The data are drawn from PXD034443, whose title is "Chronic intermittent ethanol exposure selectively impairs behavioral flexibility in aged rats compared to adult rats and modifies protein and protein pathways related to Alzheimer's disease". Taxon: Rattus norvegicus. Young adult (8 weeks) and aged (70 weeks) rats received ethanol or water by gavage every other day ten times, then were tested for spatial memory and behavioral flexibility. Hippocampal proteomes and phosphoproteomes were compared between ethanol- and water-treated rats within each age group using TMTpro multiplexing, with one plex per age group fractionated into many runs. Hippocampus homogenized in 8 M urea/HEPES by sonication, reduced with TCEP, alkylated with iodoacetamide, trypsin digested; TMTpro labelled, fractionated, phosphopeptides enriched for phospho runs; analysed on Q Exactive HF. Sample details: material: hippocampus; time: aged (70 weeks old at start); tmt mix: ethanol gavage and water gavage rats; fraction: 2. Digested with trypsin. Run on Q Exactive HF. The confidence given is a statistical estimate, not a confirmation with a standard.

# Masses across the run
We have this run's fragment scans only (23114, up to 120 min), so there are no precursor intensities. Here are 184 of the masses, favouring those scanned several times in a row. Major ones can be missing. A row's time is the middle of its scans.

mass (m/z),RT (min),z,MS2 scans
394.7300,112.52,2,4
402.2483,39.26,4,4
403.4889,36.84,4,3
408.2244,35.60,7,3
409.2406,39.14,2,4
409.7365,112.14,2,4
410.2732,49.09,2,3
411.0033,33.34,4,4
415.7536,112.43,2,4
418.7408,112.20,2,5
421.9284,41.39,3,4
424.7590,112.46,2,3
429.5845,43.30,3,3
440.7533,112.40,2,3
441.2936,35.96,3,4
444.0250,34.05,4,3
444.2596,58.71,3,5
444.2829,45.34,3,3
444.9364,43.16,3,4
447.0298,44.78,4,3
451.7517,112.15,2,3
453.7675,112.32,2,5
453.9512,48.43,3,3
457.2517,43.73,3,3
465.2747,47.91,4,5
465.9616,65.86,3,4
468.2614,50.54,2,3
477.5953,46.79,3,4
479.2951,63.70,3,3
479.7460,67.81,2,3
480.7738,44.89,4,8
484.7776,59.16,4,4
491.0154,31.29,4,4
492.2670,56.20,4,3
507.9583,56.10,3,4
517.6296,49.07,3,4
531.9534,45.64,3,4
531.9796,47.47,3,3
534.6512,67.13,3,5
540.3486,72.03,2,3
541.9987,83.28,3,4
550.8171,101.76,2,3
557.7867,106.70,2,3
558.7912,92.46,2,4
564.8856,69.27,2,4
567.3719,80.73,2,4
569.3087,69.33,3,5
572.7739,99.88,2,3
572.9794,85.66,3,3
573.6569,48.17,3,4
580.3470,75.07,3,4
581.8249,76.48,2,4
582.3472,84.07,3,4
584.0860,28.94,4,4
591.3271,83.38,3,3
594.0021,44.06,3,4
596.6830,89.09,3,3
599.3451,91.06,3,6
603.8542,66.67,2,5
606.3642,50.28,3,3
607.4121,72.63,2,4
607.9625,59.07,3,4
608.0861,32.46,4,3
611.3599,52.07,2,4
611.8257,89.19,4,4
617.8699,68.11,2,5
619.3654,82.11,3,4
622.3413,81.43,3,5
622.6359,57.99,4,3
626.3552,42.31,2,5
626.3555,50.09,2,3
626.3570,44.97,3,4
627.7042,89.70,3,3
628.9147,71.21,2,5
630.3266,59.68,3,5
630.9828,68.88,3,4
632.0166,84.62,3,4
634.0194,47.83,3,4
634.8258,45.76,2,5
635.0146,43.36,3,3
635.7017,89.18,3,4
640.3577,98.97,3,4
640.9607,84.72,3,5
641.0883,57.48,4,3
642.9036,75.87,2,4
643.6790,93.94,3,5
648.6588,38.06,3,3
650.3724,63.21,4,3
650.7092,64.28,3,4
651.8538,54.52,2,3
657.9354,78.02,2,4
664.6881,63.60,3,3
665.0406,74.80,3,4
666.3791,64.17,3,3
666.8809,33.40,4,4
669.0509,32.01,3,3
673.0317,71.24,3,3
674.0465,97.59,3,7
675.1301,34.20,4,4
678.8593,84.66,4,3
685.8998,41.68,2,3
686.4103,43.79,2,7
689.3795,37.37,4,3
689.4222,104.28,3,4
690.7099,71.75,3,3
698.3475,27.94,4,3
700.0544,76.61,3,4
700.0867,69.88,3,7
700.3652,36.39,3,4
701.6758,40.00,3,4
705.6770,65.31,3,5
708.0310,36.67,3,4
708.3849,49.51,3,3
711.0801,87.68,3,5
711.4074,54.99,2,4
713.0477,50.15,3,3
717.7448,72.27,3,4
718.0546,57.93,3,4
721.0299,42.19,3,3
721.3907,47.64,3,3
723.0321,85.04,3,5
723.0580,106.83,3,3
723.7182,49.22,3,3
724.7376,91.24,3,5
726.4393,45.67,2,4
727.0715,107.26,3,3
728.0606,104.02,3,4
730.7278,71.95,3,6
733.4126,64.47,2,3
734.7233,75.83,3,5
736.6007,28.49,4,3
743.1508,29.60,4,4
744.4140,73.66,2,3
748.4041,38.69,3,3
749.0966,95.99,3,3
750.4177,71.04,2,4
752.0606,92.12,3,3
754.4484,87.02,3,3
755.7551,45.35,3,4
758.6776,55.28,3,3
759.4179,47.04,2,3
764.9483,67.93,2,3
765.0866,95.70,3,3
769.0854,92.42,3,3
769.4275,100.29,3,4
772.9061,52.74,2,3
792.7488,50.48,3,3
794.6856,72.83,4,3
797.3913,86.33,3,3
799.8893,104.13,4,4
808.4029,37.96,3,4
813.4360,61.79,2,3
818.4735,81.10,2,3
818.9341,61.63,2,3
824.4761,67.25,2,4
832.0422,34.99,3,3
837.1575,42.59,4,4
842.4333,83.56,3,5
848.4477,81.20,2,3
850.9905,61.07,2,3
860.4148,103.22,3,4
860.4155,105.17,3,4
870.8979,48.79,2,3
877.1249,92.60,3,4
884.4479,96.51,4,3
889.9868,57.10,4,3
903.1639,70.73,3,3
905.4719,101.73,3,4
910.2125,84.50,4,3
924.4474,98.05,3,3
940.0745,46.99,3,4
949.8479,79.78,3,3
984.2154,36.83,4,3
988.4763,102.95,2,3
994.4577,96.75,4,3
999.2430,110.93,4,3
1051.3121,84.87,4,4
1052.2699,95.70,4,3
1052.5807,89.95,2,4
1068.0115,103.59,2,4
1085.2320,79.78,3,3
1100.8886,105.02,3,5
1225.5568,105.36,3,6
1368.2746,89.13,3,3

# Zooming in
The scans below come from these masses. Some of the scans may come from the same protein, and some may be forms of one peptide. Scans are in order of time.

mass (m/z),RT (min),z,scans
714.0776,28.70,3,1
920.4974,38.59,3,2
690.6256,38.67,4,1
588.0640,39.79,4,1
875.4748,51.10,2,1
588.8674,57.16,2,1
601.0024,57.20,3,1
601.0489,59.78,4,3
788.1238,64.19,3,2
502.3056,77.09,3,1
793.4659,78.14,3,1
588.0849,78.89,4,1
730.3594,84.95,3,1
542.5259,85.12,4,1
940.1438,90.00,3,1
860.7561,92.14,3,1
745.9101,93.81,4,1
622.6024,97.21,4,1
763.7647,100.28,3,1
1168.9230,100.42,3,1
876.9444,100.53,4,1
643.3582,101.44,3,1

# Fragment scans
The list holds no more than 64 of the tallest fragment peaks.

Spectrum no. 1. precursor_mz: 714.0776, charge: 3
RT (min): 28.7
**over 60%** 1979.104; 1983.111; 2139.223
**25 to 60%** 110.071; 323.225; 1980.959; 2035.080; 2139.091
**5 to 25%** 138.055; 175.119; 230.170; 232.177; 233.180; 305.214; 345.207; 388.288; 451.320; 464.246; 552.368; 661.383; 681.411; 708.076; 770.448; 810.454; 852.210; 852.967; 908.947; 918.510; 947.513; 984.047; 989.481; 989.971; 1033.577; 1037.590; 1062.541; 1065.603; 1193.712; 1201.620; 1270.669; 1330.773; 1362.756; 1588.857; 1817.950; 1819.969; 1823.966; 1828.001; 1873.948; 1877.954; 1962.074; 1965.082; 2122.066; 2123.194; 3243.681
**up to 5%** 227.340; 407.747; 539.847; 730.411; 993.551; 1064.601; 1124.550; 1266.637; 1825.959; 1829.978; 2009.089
Peak annotations:
ion	m/z
y1 +K(+304.21)	451.32
y2 +T	552.37
y3 +E	681.41
y4 +E	810.45
y5 +H	947.51
y6 +D	1062.54
b4 2+	539.85
b5 +D	1193.71
b6 +H	1330.77
b7 2+ +E	730.41
b8 +E	1588.86
y9-NH3 2+	852.97
p-H2O 3+	708.08
immonium H	110.07
whole tag	305.21
Candidates:
#1 (+304.21)-NNLK(+304.21)DHEETK(+304.21) (high)

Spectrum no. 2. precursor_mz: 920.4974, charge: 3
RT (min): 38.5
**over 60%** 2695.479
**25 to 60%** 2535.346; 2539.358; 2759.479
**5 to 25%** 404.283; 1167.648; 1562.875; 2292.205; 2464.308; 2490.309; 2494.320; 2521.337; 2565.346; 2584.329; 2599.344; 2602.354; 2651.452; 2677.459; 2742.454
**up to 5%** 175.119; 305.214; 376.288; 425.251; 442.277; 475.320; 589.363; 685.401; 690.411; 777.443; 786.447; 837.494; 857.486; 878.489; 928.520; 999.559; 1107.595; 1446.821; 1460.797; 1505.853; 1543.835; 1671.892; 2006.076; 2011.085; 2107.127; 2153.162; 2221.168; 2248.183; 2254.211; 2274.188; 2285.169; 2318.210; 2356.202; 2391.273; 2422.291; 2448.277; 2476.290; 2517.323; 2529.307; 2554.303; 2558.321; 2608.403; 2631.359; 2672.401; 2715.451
Peak annotations:
ion	m/z
y1 +R	175.12
y4 +PAV	442.28
y7 +AAT	685.40
y8 +T	786.45
y9 +A	857.49
y10 +A	928.52
y11 +A	999.56
y13 +PA	1167.65
y16 +GPR(+28.03)	1505.85
y23	2285.17
y24 +A	2356.20
b1 +(+304.21)-V	404.28
b2 +A	475.32
b3 +N	589.36
b4 +T	690.41
b5 +S	777.44
b6 +T	878.49
b8 +QT	1107.60
b21	2318.21
y4-NH3	425.25
y21-CH4SO	2006.08
y22-CH4SO	2107.13
y23-CH4SO	2221.17
y24-CH4SO	2292.21
b13-H2O	1671.89
b18-CH4SO	2011.09
b20-CH4SO	2153.16
b21-CH4SO	2254.21
b23-CH4SO	2422.29
a1	376.29
p	2759.48
whole tag	305.21
Candidates:
#1 (+304.21)-VANTSTQTM(+15.99)GPR(+28.03)PAAAATAATPAVR (very low)

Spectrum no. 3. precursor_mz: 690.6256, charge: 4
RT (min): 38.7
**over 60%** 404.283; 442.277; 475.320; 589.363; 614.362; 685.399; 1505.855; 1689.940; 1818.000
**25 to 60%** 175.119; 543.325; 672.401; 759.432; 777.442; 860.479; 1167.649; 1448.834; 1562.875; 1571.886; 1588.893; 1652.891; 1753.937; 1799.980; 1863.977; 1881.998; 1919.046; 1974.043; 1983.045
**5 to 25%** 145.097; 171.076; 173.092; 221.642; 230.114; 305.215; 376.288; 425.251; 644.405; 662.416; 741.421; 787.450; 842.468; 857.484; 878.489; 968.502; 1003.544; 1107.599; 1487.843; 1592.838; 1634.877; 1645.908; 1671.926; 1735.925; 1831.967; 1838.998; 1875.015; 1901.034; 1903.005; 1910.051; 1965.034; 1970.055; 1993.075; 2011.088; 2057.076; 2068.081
Peak annotations:
ion	m/z
y1 +R	175.12
y4 +PAV	442.28
y4 2+	221.64
y5 +T	543.33
y6 +A	614.36
y7 +A	685.40
y9 +AT	857.48
y13	1167.65
y15 +PR(+28.03)	1448.83
y16 +G	1505.86
y17 +M(+15.99)	1652.89
y18 +T	1753.94
y19 +Q	1882.00
y20 +T	1983.05
b1 +(+304.21)-V	404.28
b2 +A	475.32
b3 +N	589.36
b5 +TS	777.44
b6 +T	878.49
b8 +QT	1107.60
b12	1592.84
b15 +PAA	1831.97
b16 +A	1903.01
b17 +A	1974.04
y4-NH3	425.25
y16-H2O	1487.84
y17-CH4SO	1588.89
y17-H2O	1634.88
y18-CH4SO	1689.94
y18-H2O	1735.93
y19-CH4SO	1818.00
y19-H2O	1863.98
y20-CH4SO	1919.05
y20-H2O	1965.03
b4-H2O	672.40
b5-H2O	759.43
b6-H2O	860.48
b16-CH4SO	1839.00
b17-CH4SO	1910.05
b18-CH4SO	2011.09
b18-H2O	2057.08
a1	376.29
a16	1875.02
internal AT-CO	145.10
internal AT	173.09
internal TQ	230.11
whole tag	305.22
Candidates:
#1 (+304.21)-VANTSTQTM(+15.99)GPR(+28.03)PAAAATAATPAVR (fairly high)

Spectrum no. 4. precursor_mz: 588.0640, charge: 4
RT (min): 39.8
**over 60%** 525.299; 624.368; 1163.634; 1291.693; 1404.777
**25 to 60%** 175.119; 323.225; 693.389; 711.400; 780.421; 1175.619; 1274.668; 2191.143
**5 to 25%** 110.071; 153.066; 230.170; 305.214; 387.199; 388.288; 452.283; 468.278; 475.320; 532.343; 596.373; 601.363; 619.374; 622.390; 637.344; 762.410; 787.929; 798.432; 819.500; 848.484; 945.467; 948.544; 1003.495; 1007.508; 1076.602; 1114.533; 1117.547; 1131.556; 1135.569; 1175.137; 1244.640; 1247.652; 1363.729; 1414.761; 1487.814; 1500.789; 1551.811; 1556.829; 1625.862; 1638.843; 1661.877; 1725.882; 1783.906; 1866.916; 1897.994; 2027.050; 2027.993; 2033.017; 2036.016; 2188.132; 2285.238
Peak annotations:
ion	m/z
y1 +R	175.12
y3 +PD	387.20
y4 +K(+304.21)	819.50
y5 +E	948.54
y6 +Q	1076.60
y7 +S	1163.63
y8 +Q	1291.69
y9 +I	1404.78
y10 +M(+15.99)	1551.81
y11 +S	1638.84
y12 +S	1725.88
b1 +(+304.21)-Y	468.28
b2 +G	525.30
b3 +V	624.37
b4 +S	711.40
b5 +S	798.43
b6 +M(+15.99)	945.47
y8-NH3	1274.67
y8-H2O 2+	637.34
y10-CH4SO	1487.81
y12-CH4SO	1661.88
b4-H2O	693.39
b5-H2O	780.42
a3	596.37
whole tag	305.21
Candidates:
#1 (+304.21)-YGVSSM(+15.99)IQSQEK(+304.21)PDR (high)

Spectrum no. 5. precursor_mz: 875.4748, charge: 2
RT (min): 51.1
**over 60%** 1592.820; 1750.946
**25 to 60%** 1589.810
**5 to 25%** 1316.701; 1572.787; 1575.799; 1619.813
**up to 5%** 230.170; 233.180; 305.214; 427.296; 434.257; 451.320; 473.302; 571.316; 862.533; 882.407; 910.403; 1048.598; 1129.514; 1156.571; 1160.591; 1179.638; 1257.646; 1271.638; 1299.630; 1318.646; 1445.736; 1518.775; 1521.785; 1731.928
Peak annotations:
ion	m/z
y1 +K(+304.21)	451.32
y6	1048.60
y7 +M	1179.64
y8 +H	1316.70
b1 +(+304.21)-E	434.26
b2 +H	571.32
b5 +MGE(+21.98)	910.40
b8 +ILY	1299.63
a5	882.41
a8	1271.64
whole tag	305.21
Candidates:
#1 (+304.21)-EHMGEILYK(+304.21) and a sodium ion in place of a proton (+21.982 Da), position not fixed by the fragments (low)

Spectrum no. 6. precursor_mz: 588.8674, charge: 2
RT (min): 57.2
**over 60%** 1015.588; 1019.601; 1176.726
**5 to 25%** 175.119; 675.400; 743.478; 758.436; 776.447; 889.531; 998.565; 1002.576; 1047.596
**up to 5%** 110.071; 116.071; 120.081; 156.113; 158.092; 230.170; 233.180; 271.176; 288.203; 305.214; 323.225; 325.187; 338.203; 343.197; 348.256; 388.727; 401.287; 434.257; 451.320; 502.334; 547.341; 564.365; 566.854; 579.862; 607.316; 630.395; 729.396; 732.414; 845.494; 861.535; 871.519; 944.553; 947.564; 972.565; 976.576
Peak annotations:
ion	m/z
y1 +R	175.12
y2 +L	288.20
y3 +I	401.29
y4 +T	502.33
y5 +Q	630.40
y6 +L	743.48
b1 +(+304.21)-E	434.26
b2 +L	547.34
b3 +Q	675.40
b4 +T	776.45
b5 +I	889.53
y1-NH3	158.09
y2-NH3	271.18
b4-H2O	758.44
b5-H2O	871.52
a5	861.54
p-H2O 2+	579.86
p	1176.73
whole tag	305.21
Candidates:
#1 (+304.21)-ELQTILR (fairly high)

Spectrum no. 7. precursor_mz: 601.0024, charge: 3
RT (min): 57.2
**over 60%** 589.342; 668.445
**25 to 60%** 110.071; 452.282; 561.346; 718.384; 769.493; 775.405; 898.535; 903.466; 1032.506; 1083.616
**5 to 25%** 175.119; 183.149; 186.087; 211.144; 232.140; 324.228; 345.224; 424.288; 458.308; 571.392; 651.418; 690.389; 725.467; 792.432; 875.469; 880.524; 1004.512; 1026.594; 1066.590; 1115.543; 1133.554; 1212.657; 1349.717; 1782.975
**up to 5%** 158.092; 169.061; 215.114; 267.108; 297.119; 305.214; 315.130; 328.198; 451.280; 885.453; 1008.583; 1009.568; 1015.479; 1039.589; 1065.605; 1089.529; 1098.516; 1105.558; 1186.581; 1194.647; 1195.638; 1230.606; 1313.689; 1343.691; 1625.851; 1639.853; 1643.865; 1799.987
Peak annotations:
ion	m/z
y1 +R	175.12
y2 +G	232.14
y3 +L	345.22
y4 +L	458.31
y5 +L	571.39
y6 +P	668.45
y7 +T	769.49
y8 +E	898.54
y9 +Q	1026.59
y10 +G	1083.62
y11 +E	1212.66
y12 +H	1349.72
b1 +(+304.21)-F	452.28
b2 +H	589.34
b3 +E	718.38
b4 +G	775.41
b5 +Q	903.47
b6 +E	1032.51
b7 +T	1133.55
b8 +P	1230.61
b9 +L	1343.69
y1-NH3	158.09
y2-NH3	215.11
y3-NH3	328.20
y6-NH3	651.42
y8-H2O	880.52
y9-H2O	1008.58
y9-NH3	1009.57
y10-H2O	1065.61
y10-NH3	1066.59
y11-H2O	1194.65
y11-NH3	1195.64
b5-H2O	885.45
b6-NH3	1015.48
b7-H2O	1115.54
a1	424.29
a2	561.35
a3	690.39
a5	875.47
a6	1004.51
a7	1105.56
internal PL-CO	183.15
internal GQ	186.09
internal PL	211.14
internal HE	267.11
internal EGQ-H2O	297.12
internal EGQ	315.13
internal PLL	324.23
immonium H	110.07
whole tag	305.21
Candidates:
#1 (+304.21)-FHEGQETPLLLGR (high)

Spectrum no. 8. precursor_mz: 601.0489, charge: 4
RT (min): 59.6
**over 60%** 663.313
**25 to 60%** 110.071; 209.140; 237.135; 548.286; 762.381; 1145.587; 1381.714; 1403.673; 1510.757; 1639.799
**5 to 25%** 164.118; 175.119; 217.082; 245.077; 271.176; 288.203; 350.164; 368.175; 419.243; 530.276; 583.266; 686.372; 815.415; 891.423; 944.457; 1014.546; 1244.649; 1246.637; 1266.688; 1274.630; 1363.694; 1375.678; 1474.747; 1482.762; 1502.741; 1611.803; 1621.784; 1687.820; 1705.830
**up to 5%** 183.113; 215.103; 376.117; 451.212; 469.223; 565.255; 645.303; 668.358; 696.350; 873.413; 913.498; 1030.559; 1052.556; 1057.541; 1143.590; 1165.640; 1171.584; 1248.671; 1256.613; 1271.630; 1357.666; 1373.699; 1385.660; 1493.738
Peak annotations: none
Candidates: unassigned

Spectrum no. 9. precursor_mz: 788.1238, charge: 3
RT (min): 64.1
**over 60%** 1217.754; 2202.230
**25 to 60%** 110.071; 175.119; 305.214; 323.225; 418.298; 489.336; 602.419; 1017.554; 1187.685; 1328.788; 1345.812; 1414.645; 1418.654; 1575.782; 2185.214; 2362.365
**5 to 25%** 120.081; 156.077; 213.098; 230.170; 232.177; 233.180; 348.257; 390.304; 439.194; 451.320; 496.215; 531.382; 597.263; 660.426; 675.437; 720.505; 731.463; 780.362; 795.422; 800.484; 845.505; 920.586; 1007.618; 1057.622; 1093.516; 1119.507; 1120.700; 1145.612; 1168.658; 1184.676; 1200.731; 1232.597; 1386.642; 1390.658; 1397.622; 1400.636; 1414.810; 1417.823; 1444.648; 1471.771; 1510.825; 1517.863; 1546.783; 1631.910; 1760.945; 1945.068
Peak annotations:
ion	m/z
y1 +R	175.12
y3 +LK(+304.21)	720.51
y5 +AE	920.59
y6 +S	1007.62
y7 +L	1120.70
y8 +P	1217.75
y9 +Q	1345.81
y11 +GD	1517.86
y12 +N	1631.91
y13 +E	1760.95
y15 +AI	1945.07
b1 +(+304.21)-I	418.30
b2 +A	489.34
b3 +I	602.42
b4 +E	731.46
b5 +N	845.51
b7 +GD	1017.55
b8 +Q	1145.61
y8-NH3	1200.73
y9-NH3	1328.79
a1	390.30
p	2362.37
internal ELK(+304.21)	675.44
whole tag	305.21
Candidates:
#1 (+304.21)-IAIENGDQPLSAELK(+304.21)R (high)

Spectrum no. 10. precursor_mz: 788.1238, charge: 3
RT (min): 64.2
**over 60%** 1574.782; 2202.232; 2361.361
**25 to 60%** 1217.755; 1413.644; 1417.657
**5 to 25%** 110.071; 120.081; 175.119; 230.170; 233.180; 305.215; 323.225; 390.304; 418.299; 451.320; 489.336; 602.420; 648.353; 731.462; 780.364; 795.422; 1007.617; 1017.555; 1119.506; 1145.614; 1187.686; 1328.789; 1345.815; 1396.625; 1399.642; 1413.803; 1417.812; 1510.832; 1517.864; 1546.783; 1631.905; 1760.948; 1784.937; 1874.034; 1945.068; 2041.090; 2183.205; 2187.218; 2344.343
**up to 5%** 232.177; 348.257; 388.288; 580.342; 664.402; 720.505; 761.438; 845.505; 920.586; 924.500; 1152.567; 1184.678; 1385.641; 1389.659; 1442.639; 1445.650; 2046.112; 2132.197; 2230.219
Same precursor as scan 9 and at about the same time. Recurring here: that scan's y5, y6, y8, y9, y11, y12, y13 and y15.
Peak annotations:
ion	m/z
y1 +R	175.12
y3 +LK(+304.21)	720.51
y5 +AE	920.59
y6 +S	1007.62
y8 +PL	1217.76
y9 +Q	1345.82
y11 +GD	1517.86
y12 +N	1631.91
y13 +E	1760.95
y14 +I	1874.03
y15 +A	1945.07
b1 +(+304.21)-I	418.30
b2 +A	489.34
b3 +I	602.42
b4 +E	731.46
b5 +N	845.51
b7 +GD	1017.56
b8 +Q	1145.61
y9-NH3	1328.79
y9-H2O 2+	664.40
a1	390.30
whole tag	305.22
Candidates:
#1 (+304.21)-IAIENGDQPLSAELK(+304.21)R (high)

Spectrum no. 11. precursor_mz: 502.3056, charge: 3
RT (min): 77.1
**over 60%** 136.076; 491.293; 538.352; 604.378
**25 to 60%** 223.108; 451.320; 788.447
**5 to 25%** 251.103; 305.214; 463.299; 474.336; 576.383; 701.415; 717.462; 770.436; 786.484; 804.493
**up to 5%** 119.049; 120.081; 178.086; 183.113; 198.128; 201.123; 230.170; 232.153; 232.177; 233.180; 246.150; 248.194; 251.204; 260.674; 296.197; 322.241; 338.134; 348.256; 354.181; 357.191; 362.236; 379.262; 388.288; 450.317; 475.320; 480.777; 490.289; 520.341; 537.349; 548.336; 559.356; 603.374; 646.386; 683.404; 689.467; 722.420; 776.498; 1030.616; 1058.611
Peak annotations:
ion	m/z
y1 +K(+304.21)	451.32
y2 +S	538.35
y3 +Y	701.42
y4 +S	788.45
b1 +(+304.21)-W	491.29
b2 +L	604.38
b3 +I	717.46
b4 +S	804.49
y2-H2O	520.34
y2-H2O 2+	260.67
y3-H2O	683.40
y4-H2O	770.44
b4-H2O	786.48
a1	463.30
a2	576.38
a3	689.47
a4	776.50
internal IS-H2O	183.11
internal IS	201.12
internal SY-CO	223.11
internal SY	251.10
internal SYS	338.13
immonium Y	136.08
whole tag	305.21
Candidates:
#1 (+304.21)-WLISYSK(+304.21) (high)

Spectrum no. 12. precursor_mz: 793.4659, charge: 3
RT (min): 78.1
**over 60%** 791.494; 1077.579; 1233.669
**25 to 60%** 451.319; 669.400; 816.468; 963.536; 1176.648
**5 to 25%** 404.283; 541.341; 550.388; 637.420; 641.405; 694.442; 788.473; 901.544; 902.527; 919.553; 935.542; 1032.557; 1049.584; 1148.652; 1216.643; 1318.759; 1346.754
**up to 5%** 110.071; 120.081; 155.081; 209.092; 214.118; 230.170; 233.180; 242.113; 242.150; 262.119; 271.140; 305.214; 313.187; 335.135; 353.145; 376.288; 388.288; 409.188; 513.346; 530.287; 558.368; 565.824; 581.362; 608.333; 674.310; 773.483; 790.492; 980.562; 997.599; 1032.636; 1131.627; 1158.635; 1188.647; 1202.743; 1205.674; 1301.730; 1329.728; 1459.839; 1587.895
Peak annotations:
ion	m/z
y1 +K(+304.21)	451.32
y2 +V	550.39
y3 +S	637.42
y4 +G	694.44
y5 +P	791.49
y6 +Q	919.55
y7 +I	1032.64
y9 +GL	1202.74
b1 +(+304.21)-V	404.28
b2 +H	541.34
b3 +Q	669.40
b4 +F	816.47
b5 +F	963.54
b6 +N	1077.58
b7 +V	1176.65
b8 +G	1233.67
b9 +L	1346.75
b10 +I	1459.84
b11 +Q	1587.90
y5-H2O	773.48
y6-H2O	901.54
y6-NH3	902.53
b6-H2O 2+	530.29
b7-H2O	1158.64
b8-NH3	1216.64
b8-H2O 2+	608.33
b9-NH3	1329.73
a1	376.29
a2	513.35
a3	641.41
a4	788.47
a5	935.54
a6	1049.58
a7	1148.65
a8	1205.67
a9	1318.76
internal PG	155.08
internal NV	214.12
internal PGS	242.11
internal IQ	242.15
internal FN	262.12
internal NVG	271.14
internal FFN	409.19
immonium H	110.07
immonium F	120.08
whole tag	305.21
Candidates:
#1 (+304.21)-VHQFFNVGLIQPGSVK(+304.21) (high)

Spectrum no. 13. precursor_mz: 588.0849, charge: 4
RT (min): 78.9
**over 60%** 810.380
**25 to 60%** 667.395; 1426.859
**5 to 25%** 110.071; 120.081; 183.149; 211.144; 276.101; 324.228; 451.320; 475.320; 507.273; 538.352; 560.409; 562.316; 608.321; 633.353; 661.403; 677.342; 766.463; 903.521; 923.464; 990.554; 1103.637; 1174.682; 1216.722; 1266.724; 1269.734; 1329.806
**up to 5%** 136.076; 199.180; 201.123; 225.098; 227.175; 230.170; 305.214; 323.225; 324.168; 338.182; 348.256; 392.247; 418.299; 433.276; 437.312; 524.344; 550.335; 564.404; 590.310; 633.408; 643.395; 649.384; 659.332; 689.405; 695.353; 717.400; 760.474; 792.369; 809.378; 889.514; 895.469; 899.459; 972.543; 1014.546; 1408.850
Peak annotations:
ion	m/z
y1 +K(+304.21)	451.32
y2 +S	538.35
y3 +E	667.40
y4 +V	766.46
y5 +H	903.52
y6 +S	990.55
y7 +L	1103.64
y8 +L	1216.72
y9 +L	1329.81
y10 +P	1426.86
b1 +(+304.21)-S	392.25
b2 +D	507.27
b3 +T	608.32
b4 +S	695.35
b5 +D	810.38
b6 +I	923.46
y3-H2O	649.38
y6-H2O	972.54
y10-H2O	1408.85
b3-H2O	590.31
b4-H2O	677.34
b5-H2O	792.37
a6	895.47
internal IP-CO	183.15
internal LL-CO	199.18
internal LS	201.12
internal IP	211.14
internal SH	225.10
internal LL	227.18
internal SHV	324.17
internal IPL	324.23
internal LSH	338.18
internal IPLL	437.31
internal PLLLS	524.34
internal PLLLSH	661.40
immonium H	110.07
whole tag	305.21
Candidates:
#1 (+304.21)-SDTSDIPLLLSHVESK(+304.21) (high)

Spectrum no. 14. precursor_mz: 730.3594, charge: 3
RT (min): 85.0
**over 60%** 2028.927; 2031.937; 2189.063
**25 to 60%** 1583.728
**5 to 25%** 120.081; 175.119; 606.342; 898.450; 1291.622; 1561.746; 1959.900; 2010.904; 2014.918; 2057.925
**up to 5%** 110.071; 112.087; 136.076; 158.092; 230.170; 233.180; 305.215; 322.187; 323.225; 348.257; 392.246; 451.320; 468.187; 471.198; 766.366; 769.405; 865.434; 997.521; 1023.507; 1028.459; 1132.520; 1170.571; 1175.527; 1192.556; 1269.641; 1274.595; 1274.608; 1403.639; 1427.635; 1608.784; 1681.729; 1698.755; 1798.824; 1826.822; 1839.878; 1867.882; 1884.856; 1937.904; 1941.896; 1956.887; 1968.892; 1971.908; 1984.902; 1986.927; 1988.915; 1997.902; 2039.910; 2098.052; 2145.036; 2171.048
Peak annotations: none
Candidates: unknown

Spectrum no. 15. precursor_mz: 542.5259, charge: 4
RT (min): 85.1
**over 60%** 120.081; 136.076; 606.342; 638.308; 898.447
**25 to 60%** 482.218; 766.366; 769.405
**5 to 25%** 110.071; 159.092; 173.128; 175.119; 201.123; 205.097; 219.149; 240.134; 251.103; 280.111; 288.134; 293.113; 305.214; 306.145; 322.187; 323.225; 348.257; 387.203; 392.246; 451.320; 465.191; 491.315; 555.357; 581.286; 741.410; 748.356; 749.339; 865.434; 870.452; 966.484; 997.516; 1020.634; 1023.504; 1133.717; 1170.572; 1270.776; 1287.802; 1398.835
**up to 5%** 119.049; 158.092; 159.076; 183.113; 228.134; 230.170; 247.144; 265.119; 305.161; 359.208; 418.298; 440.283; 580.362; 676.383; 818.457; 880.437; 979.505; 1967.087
Peak annotations:
ion	m/z
y1 +R	175.12
y2 +F	322.19
y3 +C(+57.02)	482.22
y4 +V	581.29
y5 +G	638.31
y6 +Q	766.37
y7 +V	865.43
y8 +T	966.48
y9 +G	1023.50
y10 +F	1170.57
b1 +(+304.21)-S	392.25
b2 +V	491.32
b3 +D	606.34
b4 +Y	769.41
b5 +E	898.45
b6 +V	997.52
y1-NH3	158.09
y2-NH3	305.16
y3-NH3	465.19
y6-NH3	749.34
b5-H2O	880.44
b6-H2O	979.51
a4	741.41
a5	870.45
internal GT	159.08
internal TV-CO	173.13
internal TV-H2O	183.11
internal TV	201.12
internal FG	205.10
internal VF-CO	219.15
internal VQ	228.13
internal VF	247.14
internal YE-CO	265.12
internal FGT-H2O	288.13
internal YE	293.11
internal FGT	306.15
immonium F	120.08
immonium Y	136.08
whole tag	305.21
Candidates:
#1 (+304.21)-SVDYEVFGTVQGVC(+57.02)FR (high)

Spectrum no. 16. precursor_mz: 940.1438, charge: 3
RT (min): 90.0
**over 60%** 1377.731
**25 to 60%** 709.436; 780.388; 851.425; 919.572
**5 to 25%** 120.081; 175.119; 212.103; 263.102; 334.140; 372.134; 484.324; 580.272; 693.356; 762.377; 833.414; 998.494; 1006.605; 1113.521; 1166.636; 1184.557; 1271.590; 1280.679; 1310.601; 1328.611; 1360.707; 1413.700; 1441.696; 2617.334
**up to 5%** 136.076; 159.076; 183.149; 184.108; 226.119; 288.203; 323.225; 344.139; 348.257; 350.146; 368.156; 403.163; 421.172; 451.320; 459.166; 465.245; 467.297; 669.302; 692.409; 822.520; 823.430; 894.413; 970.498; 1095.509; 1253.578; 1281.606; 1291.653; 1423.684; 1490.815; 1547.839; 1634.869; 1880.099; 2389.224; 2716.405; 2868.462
Peak annotations:
ion	m/z
y1 +R	175.12
y2 +L	288.20
y4 +PV	484.32
y6 +PQ	709.44
y7 +L	822.52
y8 +P	919.57
y9 +S	1006.61
y10 +C(+57.02)	1166.64
y11 +N	1280.68
y12 +P	1377.73
y13 +L	1490.82
y14 +G	1547.84
y15 +S	1634.87
b1 +(+304.21)-C(+57.02)	465.25
b2 +D	580.27
b3 +L	693.36
b4 +S	780.39
b5 +A	851.43
b6 +F	998.49
b7 +D	1113.52
b8 +A	1184.56
b9 +S	1271.59
b10 +G	1328.61
b11 +L	1441.70
y4-NH3	467.30
y6-NH3	692.41
y12-NH3	1360.71
b4-H2O	762.38
b5-H2O	833.41
b7-H2O	1095.51
b9-H2O	1253.58
b10-H2O	1310.60
b11-H2O	1423.68
a5	823.43
a6	970.50
a11	1413.70
internal SA	159.08
internal PN-CO	184.11
internal PN	212.10
internal PQ	226.12
internal FD	263.10
internal AFD	334.14
internal PNC(+57.02)	372.13
internal SAFD	421.17
internal PNC(+57.02)S	459.17
internal PNC(+57.02)SPL	669.30
immonium F	120.08
Candidates:
#1 (+304.21)-C(+57.02)DLSAFDASGLPNC(+57.02)SPLPQPVLR (high)

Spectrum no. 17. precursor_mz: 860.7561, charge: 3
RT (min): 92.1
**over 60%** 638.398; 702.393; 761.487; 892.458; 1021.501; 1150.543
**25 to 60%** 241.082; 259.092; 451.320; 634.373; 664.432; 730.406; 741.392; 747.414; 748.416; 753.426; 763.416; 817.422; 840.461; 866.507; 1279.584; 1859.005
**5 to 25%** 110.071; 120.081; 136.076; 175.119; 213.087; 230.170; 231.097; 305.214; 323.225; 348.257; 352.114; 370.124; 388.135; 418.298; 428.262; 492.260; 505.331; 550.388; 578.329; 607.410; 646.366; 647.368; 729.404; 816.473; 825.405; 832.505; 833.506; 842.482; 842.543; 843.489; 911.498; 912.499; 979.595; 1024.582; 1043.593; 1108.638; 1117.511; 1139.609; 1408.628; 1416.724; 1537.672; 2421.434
Peak annotations:
ion	m/z
y1 +R	175.12
y4 +GIM(+15.99)	492.26
y6 +PL	702.39
y7 +D	817.42
y9 +IL	1043.59
b2 +(+304.21)-SL	505.33
b3 +E	634.37
b4 +E	763.42
b5 +E	892.46
b6 +E	1021.50
b7 +E	1150.54
b8 +E	1279.58
b9 +E	1408.63
b10 +E	1537.67
y4-CH4SO	428.26
y6-CH4SO	638.40
y7-CH4SO	753.43
y8-CH4SO	866.51
y8-H2O	912.50
y9-CH4SO	979.60
y10-CH4SO	1108.64
internal EEE-H2O	370.12
internal EEE	388.14
whole tag	305.21
Candidates:
#1 (+304.21)-SLEEEEEEEEILDPLGIM(+15.99)R (high)

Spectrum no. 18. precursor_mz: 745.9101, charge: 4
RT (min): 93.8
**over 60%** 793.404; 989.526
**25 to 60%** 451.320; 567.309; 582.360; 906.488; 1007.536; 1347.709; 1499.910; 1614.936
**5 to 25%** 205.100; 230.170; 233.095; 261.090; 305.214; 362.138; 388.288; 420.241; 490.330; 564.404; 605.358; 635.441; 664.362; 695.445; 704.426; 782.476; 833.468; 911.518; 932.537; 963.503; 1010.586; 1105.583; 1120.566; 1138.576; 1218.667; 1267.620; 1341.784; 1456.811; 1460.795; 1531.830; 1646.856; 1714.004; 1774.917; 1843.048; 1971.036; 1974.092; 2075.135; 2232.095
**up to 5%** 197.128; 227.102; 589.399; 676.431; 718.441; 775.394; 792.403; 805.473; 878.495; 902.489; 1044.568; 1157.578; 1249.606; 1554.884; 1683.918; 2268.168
Peak annotations:
ion	m/z
y1 +K(+304.21)	451.32
y2 +M	582.36
y3 +I	695.45
y4 +S	782.48
y5 +E	911.52
y6 +V	1010.59
y8 +GK(+304.21)	1499.91
y9 +D	1614.94
y10 +V	1714.00
y11 +E	1843.05
y12 +M	1974.09
y13 +T	2075.14
b1 +(+304.21)-D	420.24
b2 +F	567.31
b3 +P	664.36
b4 +E	793.40
b5 +L	906.49
b6 +T	1007.54
b7 +M	1138.58
b8 +E	1267.62
b12	1971.04
b4-H2O	775.39
b6-H2O	989.53
b7-H2O	1120.57
b8-H2O	1249.61
b15-H2O	2268.17
a5	878.50
internal TM-CO	205.10
internal PE	227.10
internal TM	233.10
internal ME	261.09
internal TME	362.14
internal GK(+304.21)	490.33
internal GK(+304.21)V	589.40
internal DGK(+304.21)	605.36
internal VDGK(+304.21)	704.43
internal GK(+304.21)VE	718.44
whole tag	305.21
Candidates:
#1 (+304.21)-DFPELTMEVDGK(+304.21)VESIMK(+304.21) (high)

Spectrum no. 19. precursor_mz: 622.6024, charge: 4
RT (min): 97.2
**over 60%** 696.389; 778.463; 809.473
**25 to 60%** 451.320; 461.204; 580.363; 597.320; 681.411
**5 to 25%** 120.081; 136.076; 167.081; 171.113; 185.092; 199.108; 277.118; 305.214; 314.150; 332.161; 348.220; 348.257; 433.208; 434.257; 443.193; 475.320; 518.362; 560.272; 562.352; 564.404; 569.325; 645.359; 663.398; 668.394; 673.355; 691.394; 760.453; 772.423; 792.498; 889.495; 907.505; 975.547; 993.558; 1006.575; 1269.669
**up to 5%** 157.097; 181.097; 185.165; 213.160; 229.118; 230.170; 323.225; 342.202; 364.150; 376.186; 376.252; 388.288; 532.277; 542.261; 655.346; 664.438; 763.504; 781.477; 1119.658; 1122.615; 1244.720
Peak annotations:
ion	m/z
y1 +K(+304.21)	451.32
y2 +E	580.36
y3 +T	681.41
y4 +P	778.46
y5 +E	907.51
y6 +V	1006.58
y7 +L	1119.66
b1 +(+304.21)-E	434.26
b2 +Y	597.32
b3 +V	696.39
b4 +L	809.47
b6 +PS	993.56
b8 +FE	1269.67
y2-H2O	562.35
y3-H2O	663.40
y4-H2O	760.45
y5-H2O	889.50
b6-H2O	975.55
b7-H2O	1122.62
a2	569.33
a3	668.39
a4	781.48
internal PS-CO	157.10
internal PS-H2O	167.08
internal PT-CO	171.11
internal PT-H2O	181.10
internal PS	185.09
internal VL-CO	185.17
internal PT	199.11
internal VL	213.16
internal EV	229.12
internal FE	277.12
internal PSF-H2O	314.15
internal PSF	332.16
internal EVL	342.20
internal SFE	364.15
internal FEV	376.19
internal PSFE	461.20
internal PSFEV	560.27
internal PSFEVL	673.36
immonium F	120.08
immonium Y	136.08
whole tag	305.21
Candidates:
#1 (+304.21)-EYVLPSFEVLVEPTEK(+304.21) (high)

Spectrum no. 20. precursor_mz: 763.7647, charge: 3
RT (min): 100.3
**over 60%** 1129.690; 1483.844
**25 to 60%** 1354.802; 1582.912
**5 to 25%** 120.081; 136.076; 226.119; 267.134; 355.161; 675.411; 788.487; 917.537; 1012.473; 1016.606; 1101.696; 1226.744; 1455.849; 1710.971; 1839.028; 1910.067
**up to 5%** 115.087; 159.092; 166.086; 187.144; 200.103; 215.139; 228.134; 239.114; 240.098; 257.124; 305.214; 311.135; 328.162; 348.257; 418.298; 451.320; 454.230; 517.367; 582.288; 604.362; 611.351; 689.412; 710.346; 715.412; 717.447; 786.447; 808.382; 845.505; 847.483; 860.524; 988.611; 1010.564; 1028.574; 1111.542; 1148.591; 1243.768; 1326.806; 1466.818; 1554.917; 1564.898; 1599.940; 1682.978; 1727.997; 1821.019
Peak annotations:
ion	m/z
y1 +F	166.09
y2 +T	267.13
b3 +(+304.21)-RVD	675.41
b5 +IE	917.54
b6 +V	1016.61
b7 +L	1129.69
b8 +P	1226.74
b9 +Q	1354.80
b10 +E	1483.84
b11 +V	1582.91
b12 +Q	1710.97
b13 +Q	1839.03
b14 +A	1910.07
b10-NH3	1466.82
b11-H2O	1564.90
b12-NH3 2+	847.48
b13-H2O	1821.02
a6	988.61
a7	1101.70
a9	1326.81
a10	1455.85
a11	1554.92
a12	1682.98
internal LT-CO	187.14
internal QA	200.10
internal LT	215.14
internal PQ	226.12
internal VQ	228.13
internal QQ	257.12
internal QQA	328.16
internal PQE	355.16
internal PQEV	454.23
internal PQEVQ	582.29
internal PQEVQQ	710.35
immonium F	120.08
whole tag	305.21
Candidates:
#1 (+304.21)-RVDIEVLPQEVQQALTF (high)

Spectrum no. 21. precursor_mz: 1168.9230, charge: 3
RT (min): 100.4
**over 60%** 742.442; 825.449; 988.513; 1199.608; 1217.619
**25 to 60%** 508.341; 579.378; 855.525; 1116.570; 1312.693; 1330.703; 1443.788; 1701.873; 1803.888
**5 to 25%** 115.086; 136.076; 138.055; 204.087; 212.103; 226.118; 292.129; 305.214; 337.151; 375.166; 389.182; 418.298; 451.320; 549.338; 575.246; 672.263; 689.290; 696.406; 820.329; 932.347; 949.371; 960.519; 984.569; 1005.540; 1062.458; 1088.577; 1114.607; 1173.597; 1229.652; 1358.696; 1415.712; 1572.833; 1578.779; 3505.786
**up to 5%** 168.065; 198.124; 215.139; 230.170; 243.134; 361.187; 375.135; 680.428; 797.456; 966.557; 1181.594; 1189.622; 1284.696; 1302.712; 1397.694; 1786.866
Peak annotations:
ion	m/z
y1 +K(+304.21)	451.32
y2 +G	508.34
y3 +A	579.38
y4 +Y	742.44
y5 +I	855.53
y6 +E	984.57
y8 +NM	1229.65
y9 +E	1358.70
y10 +G	1415.71
y11 +Y	1578.78
y13 +PQ	1803.89
b1 +(+304.21)-L	418.30
b2 +M	549.34
b3 +F	696.41
b4 +E	825.45
b5 +Y	988.51
b6 +Q	1116.57
b7 +T	1217.62
b8 +L	1330.70
b9 +L	1443.79
b10 +E	1572.83
b11 +E	1701.87
y6-H2O	966.56
y10-H2O	1397.69
y13-NH3	1786.87
b7-H2O	1199.61
b8-H2O	1312.69
a4	797.46
a5	960.52
a6	1088.58
a7	1189.62
a8	1302.71
internal PQ-CO	198.12
internal TL	215.14
internal PQ	226.12
internal LE	243.13
internal YQ	292.13
internal ENM	375.14
internal PQY	389.18
internal PQYGE	575.25
internal PQYGEN	689.29
immonium Y	136.08
whole tag	305.21
Candidates:
#1 (+304.21)-LMFEYQTLLEEPQYGENMEIYAGK(+304.21) (high)

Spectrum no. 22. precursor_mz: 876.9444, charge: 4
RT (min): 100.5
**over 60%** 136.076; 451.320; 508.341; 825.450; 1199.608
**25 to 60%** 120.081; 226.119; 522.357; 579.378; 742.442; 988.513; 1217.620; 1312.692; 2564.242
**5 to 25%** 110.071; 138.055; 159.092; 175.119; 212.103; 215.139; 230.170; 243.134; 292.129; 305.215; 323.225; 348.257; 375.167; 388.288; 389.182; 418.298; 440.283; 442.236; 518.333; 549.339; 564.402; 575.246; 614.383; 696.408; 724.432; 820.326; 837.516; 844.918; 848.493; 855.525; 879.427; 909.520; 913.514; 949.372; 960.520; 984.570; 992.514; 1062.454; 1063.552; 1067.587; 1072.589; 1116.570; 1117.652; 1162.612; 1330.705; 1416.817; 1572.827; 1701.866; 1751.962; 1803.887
The same neutral mass as scan 21, in a different charge state and at about the same time. The peaks in common include scan 21's b11, y1, y2, y3, y4, y5, y6 and y13.
Peak annotations:
ion	m/z
y1 +K(+304.21)	451.32
y2 +G	508.34
y3 +A	579.38
y4 +Y	742.44
y5 +I	855.53
y6 +E	984.57
y13	1803.89
b1 +(+304.21)-L	418.30
b2 +M	549.34
b3 +F	696.41
b4 +E	825.45
b5 +Y	988.51
b6 +Q	1116.57
b7 +T	1217.62
b8 +L	1330.71
b10 +LE	1572.83
b11 +E	1701.87
y4-H2O	724.43
y12-H2O 2+	844.92
b7-H2O	1199.61
b8-H2O	1312.69
a5	960.52
internal TL	215.14
internal PQ	226.12
internal LE	243.13
internal YQ	292.13
internal PQY	389.18
internal PQYGE	575.25
immonium F	120.08
immonium Y	136.08
whole tag	305.22
Candidates:
#1 (+304.21)-LMFEYQTLLEEPQYGENMEIYAGK(+304.21) (high)

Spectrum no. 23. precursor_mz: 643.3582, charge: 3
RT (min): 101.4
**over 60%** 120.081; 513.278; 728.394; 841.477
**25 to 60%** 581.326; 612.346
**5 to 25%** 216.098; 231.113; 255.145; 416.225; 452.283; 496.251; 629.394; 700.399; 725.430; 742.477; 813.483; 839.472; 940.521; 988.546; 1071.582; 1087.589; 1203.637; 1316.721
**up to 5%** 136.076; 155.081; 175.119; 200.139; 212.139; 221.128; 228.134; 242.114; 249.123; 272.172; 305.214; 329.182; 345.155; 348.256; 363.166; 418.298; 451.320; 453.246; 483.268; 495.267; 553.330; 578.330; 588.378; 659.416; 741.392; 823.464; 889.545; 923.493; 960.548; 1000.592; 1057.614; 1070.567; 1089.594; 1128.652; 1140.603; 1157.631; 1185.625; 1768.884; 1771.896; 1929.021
Peak annotations:
ion	m/z
y1 +R	175.12
y2 +P	272.17
y4 +GS	416.23
y5 +P	513.28
y6 +V	612.35
y7 +L	725.43
y8 +N	839.47
y9 +T	940.52
y10 +F	1087.59
b1 +(+304.21)-F	452.28
b2 +E	581.33
b3 +F	728.39
b4 +I	841.48
b5 +F	988.55
b6 +T	1089.59
b7 +N	1203.64
b8 +L	1316.72
y2-NH3	255.15
y5-H2O	495.27
y5-NH3	496.25
y9-NH3	923.49
y10-NH3	1070.57
b4-H2O	823.46
b6-H2O	1071.58
b7-H2O	1185.63
a2	553.33
a3	700.40
a4	813.48
a5	960.55
internal PG	155.08
internal NL-CO	200.14
internal TN	216.10
internal FT-CO	221.13
internal NL	228.13
internal FT-H2O	231.11
internal PGS	242.11
internal FT	249.12
internal TNL	329.18
internal FTN-H2O	345.16
internal FTN	363.17
immonium F	120.08
whole tag	305.21
Candidates:
#1 (+304.21)-FEFIFTNLVPGSPR (high)

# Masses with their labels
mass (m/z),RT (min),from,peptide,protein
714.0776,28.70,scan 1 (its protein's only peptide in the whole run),(+304.21)-NNLK(+304.21)DHEETK(+304.21),Slc20a1 (rests on one peptide)
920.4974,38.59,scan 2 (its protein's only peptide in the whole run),(+304.21)-VANTSTQTM(+15.99)GPR(+28.03)PAAAATAATPAVR (only a guess),"Pabpc1, if the peptide is right (rests on one peptide)"
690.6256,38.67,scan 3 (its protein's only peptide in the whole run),(+304.21)-VANTSTQTM(+15.99)GPR(+28.03)PAAAATAATPAVR,Pabpc1 (rests on one peptide)
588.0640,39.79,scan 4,(+304.21)-YGVSSM(+15.99)IQSQEK(+304.21)PDR,Dars1
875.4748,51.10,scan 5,"(+304.21)-EHMGEILYK(+304.21) plus a sodium ion in place of a proton (+21.982 Da), site not determined (only a guess)","Atp6v1a, if the peptide is right"
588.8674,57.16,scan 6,(+304.21)-ELQTILR,Capn2
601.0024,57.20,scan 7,(+304.21)-FHEGQETPLLLGR,Madd
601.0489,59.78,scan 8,unlabelled,-
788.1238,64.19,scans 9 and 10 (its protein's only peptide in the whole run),(+304.21)-IAIENGDQPLSAELK(+304.21)R,Sos1 (rests on one peptide)
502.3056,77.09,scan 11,(+304.21)-WLISYSK(+304.21),Atp6v1a
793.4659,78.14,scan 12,(+304.21)-VHQFFNVGLIQPGSVK(+304.21),C3
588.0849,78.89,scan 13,(+304.21)-SDTSDIPLLLSHVESK(+304.21),Fam98b
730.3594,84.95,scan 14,unlabelled,-
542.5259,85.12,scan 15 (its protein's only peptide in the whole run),(+304.21)-SVDYEVFGTVQGVC(+57.02)FR,Acyp2 (rests on one peptide)
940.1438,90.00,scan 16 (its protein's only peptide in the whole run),(+304.21)-C(+57.02)DLSAFDASGLPNC(+57.02)SPLPQPVLR,Astn2 (rests on one peptide)
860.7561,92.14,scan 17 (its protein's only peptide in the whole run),(+304.21)-SLEEEEEEEEILDPLGIM(+15.99)R,HCLS1-binding protein 3 (A6HAL7) (rests on one peptide)
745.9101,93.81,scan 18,(+304.21)-DFPELTMEVDGK(+304.21)VESIMK(+304.21),Atp6v1a
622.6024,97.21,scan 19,(+304.21)-EYVLPSFEVLVEPTEK(+304.21),C3
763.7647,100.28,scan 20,(+304.21)-RVDIEVLPQEVQQALTF,Madd
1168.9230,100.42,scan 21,(+304.21)-LMFEYQTLLEEPQYGENMEIYAGK(+304.21),Babam2
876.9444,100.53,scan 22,(+304.21)-LMFEYQTLLEEPQYGENMEIYAGK(+304.21),Babam2
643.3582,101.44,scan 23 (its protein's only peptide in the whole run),(+304.21)-FEFIFTNLVPGSPR,Bbs5 (rests on one peptide)

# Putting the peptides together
- Scans 7 and 20: 2 peptides of MAP kinase-activating death domain protein (Madd, O08873). These scans cover residues 265-281 and 447-459 of its 1602 residues.
- Scans 11 and 18: 2 peptides of V-type proton ATPase catalytic subunit A (Atp6v1a, A0A1W2Q641). These scans cover residues 336-353 and 496-502 of its 663 residues. Scan 5 may belong here too.
- Scans 12 and 19: 2 peptides of Complement C3 (C3, P01026). These scans cover residues 226-241 and 1463-1478 of its 1663 residues.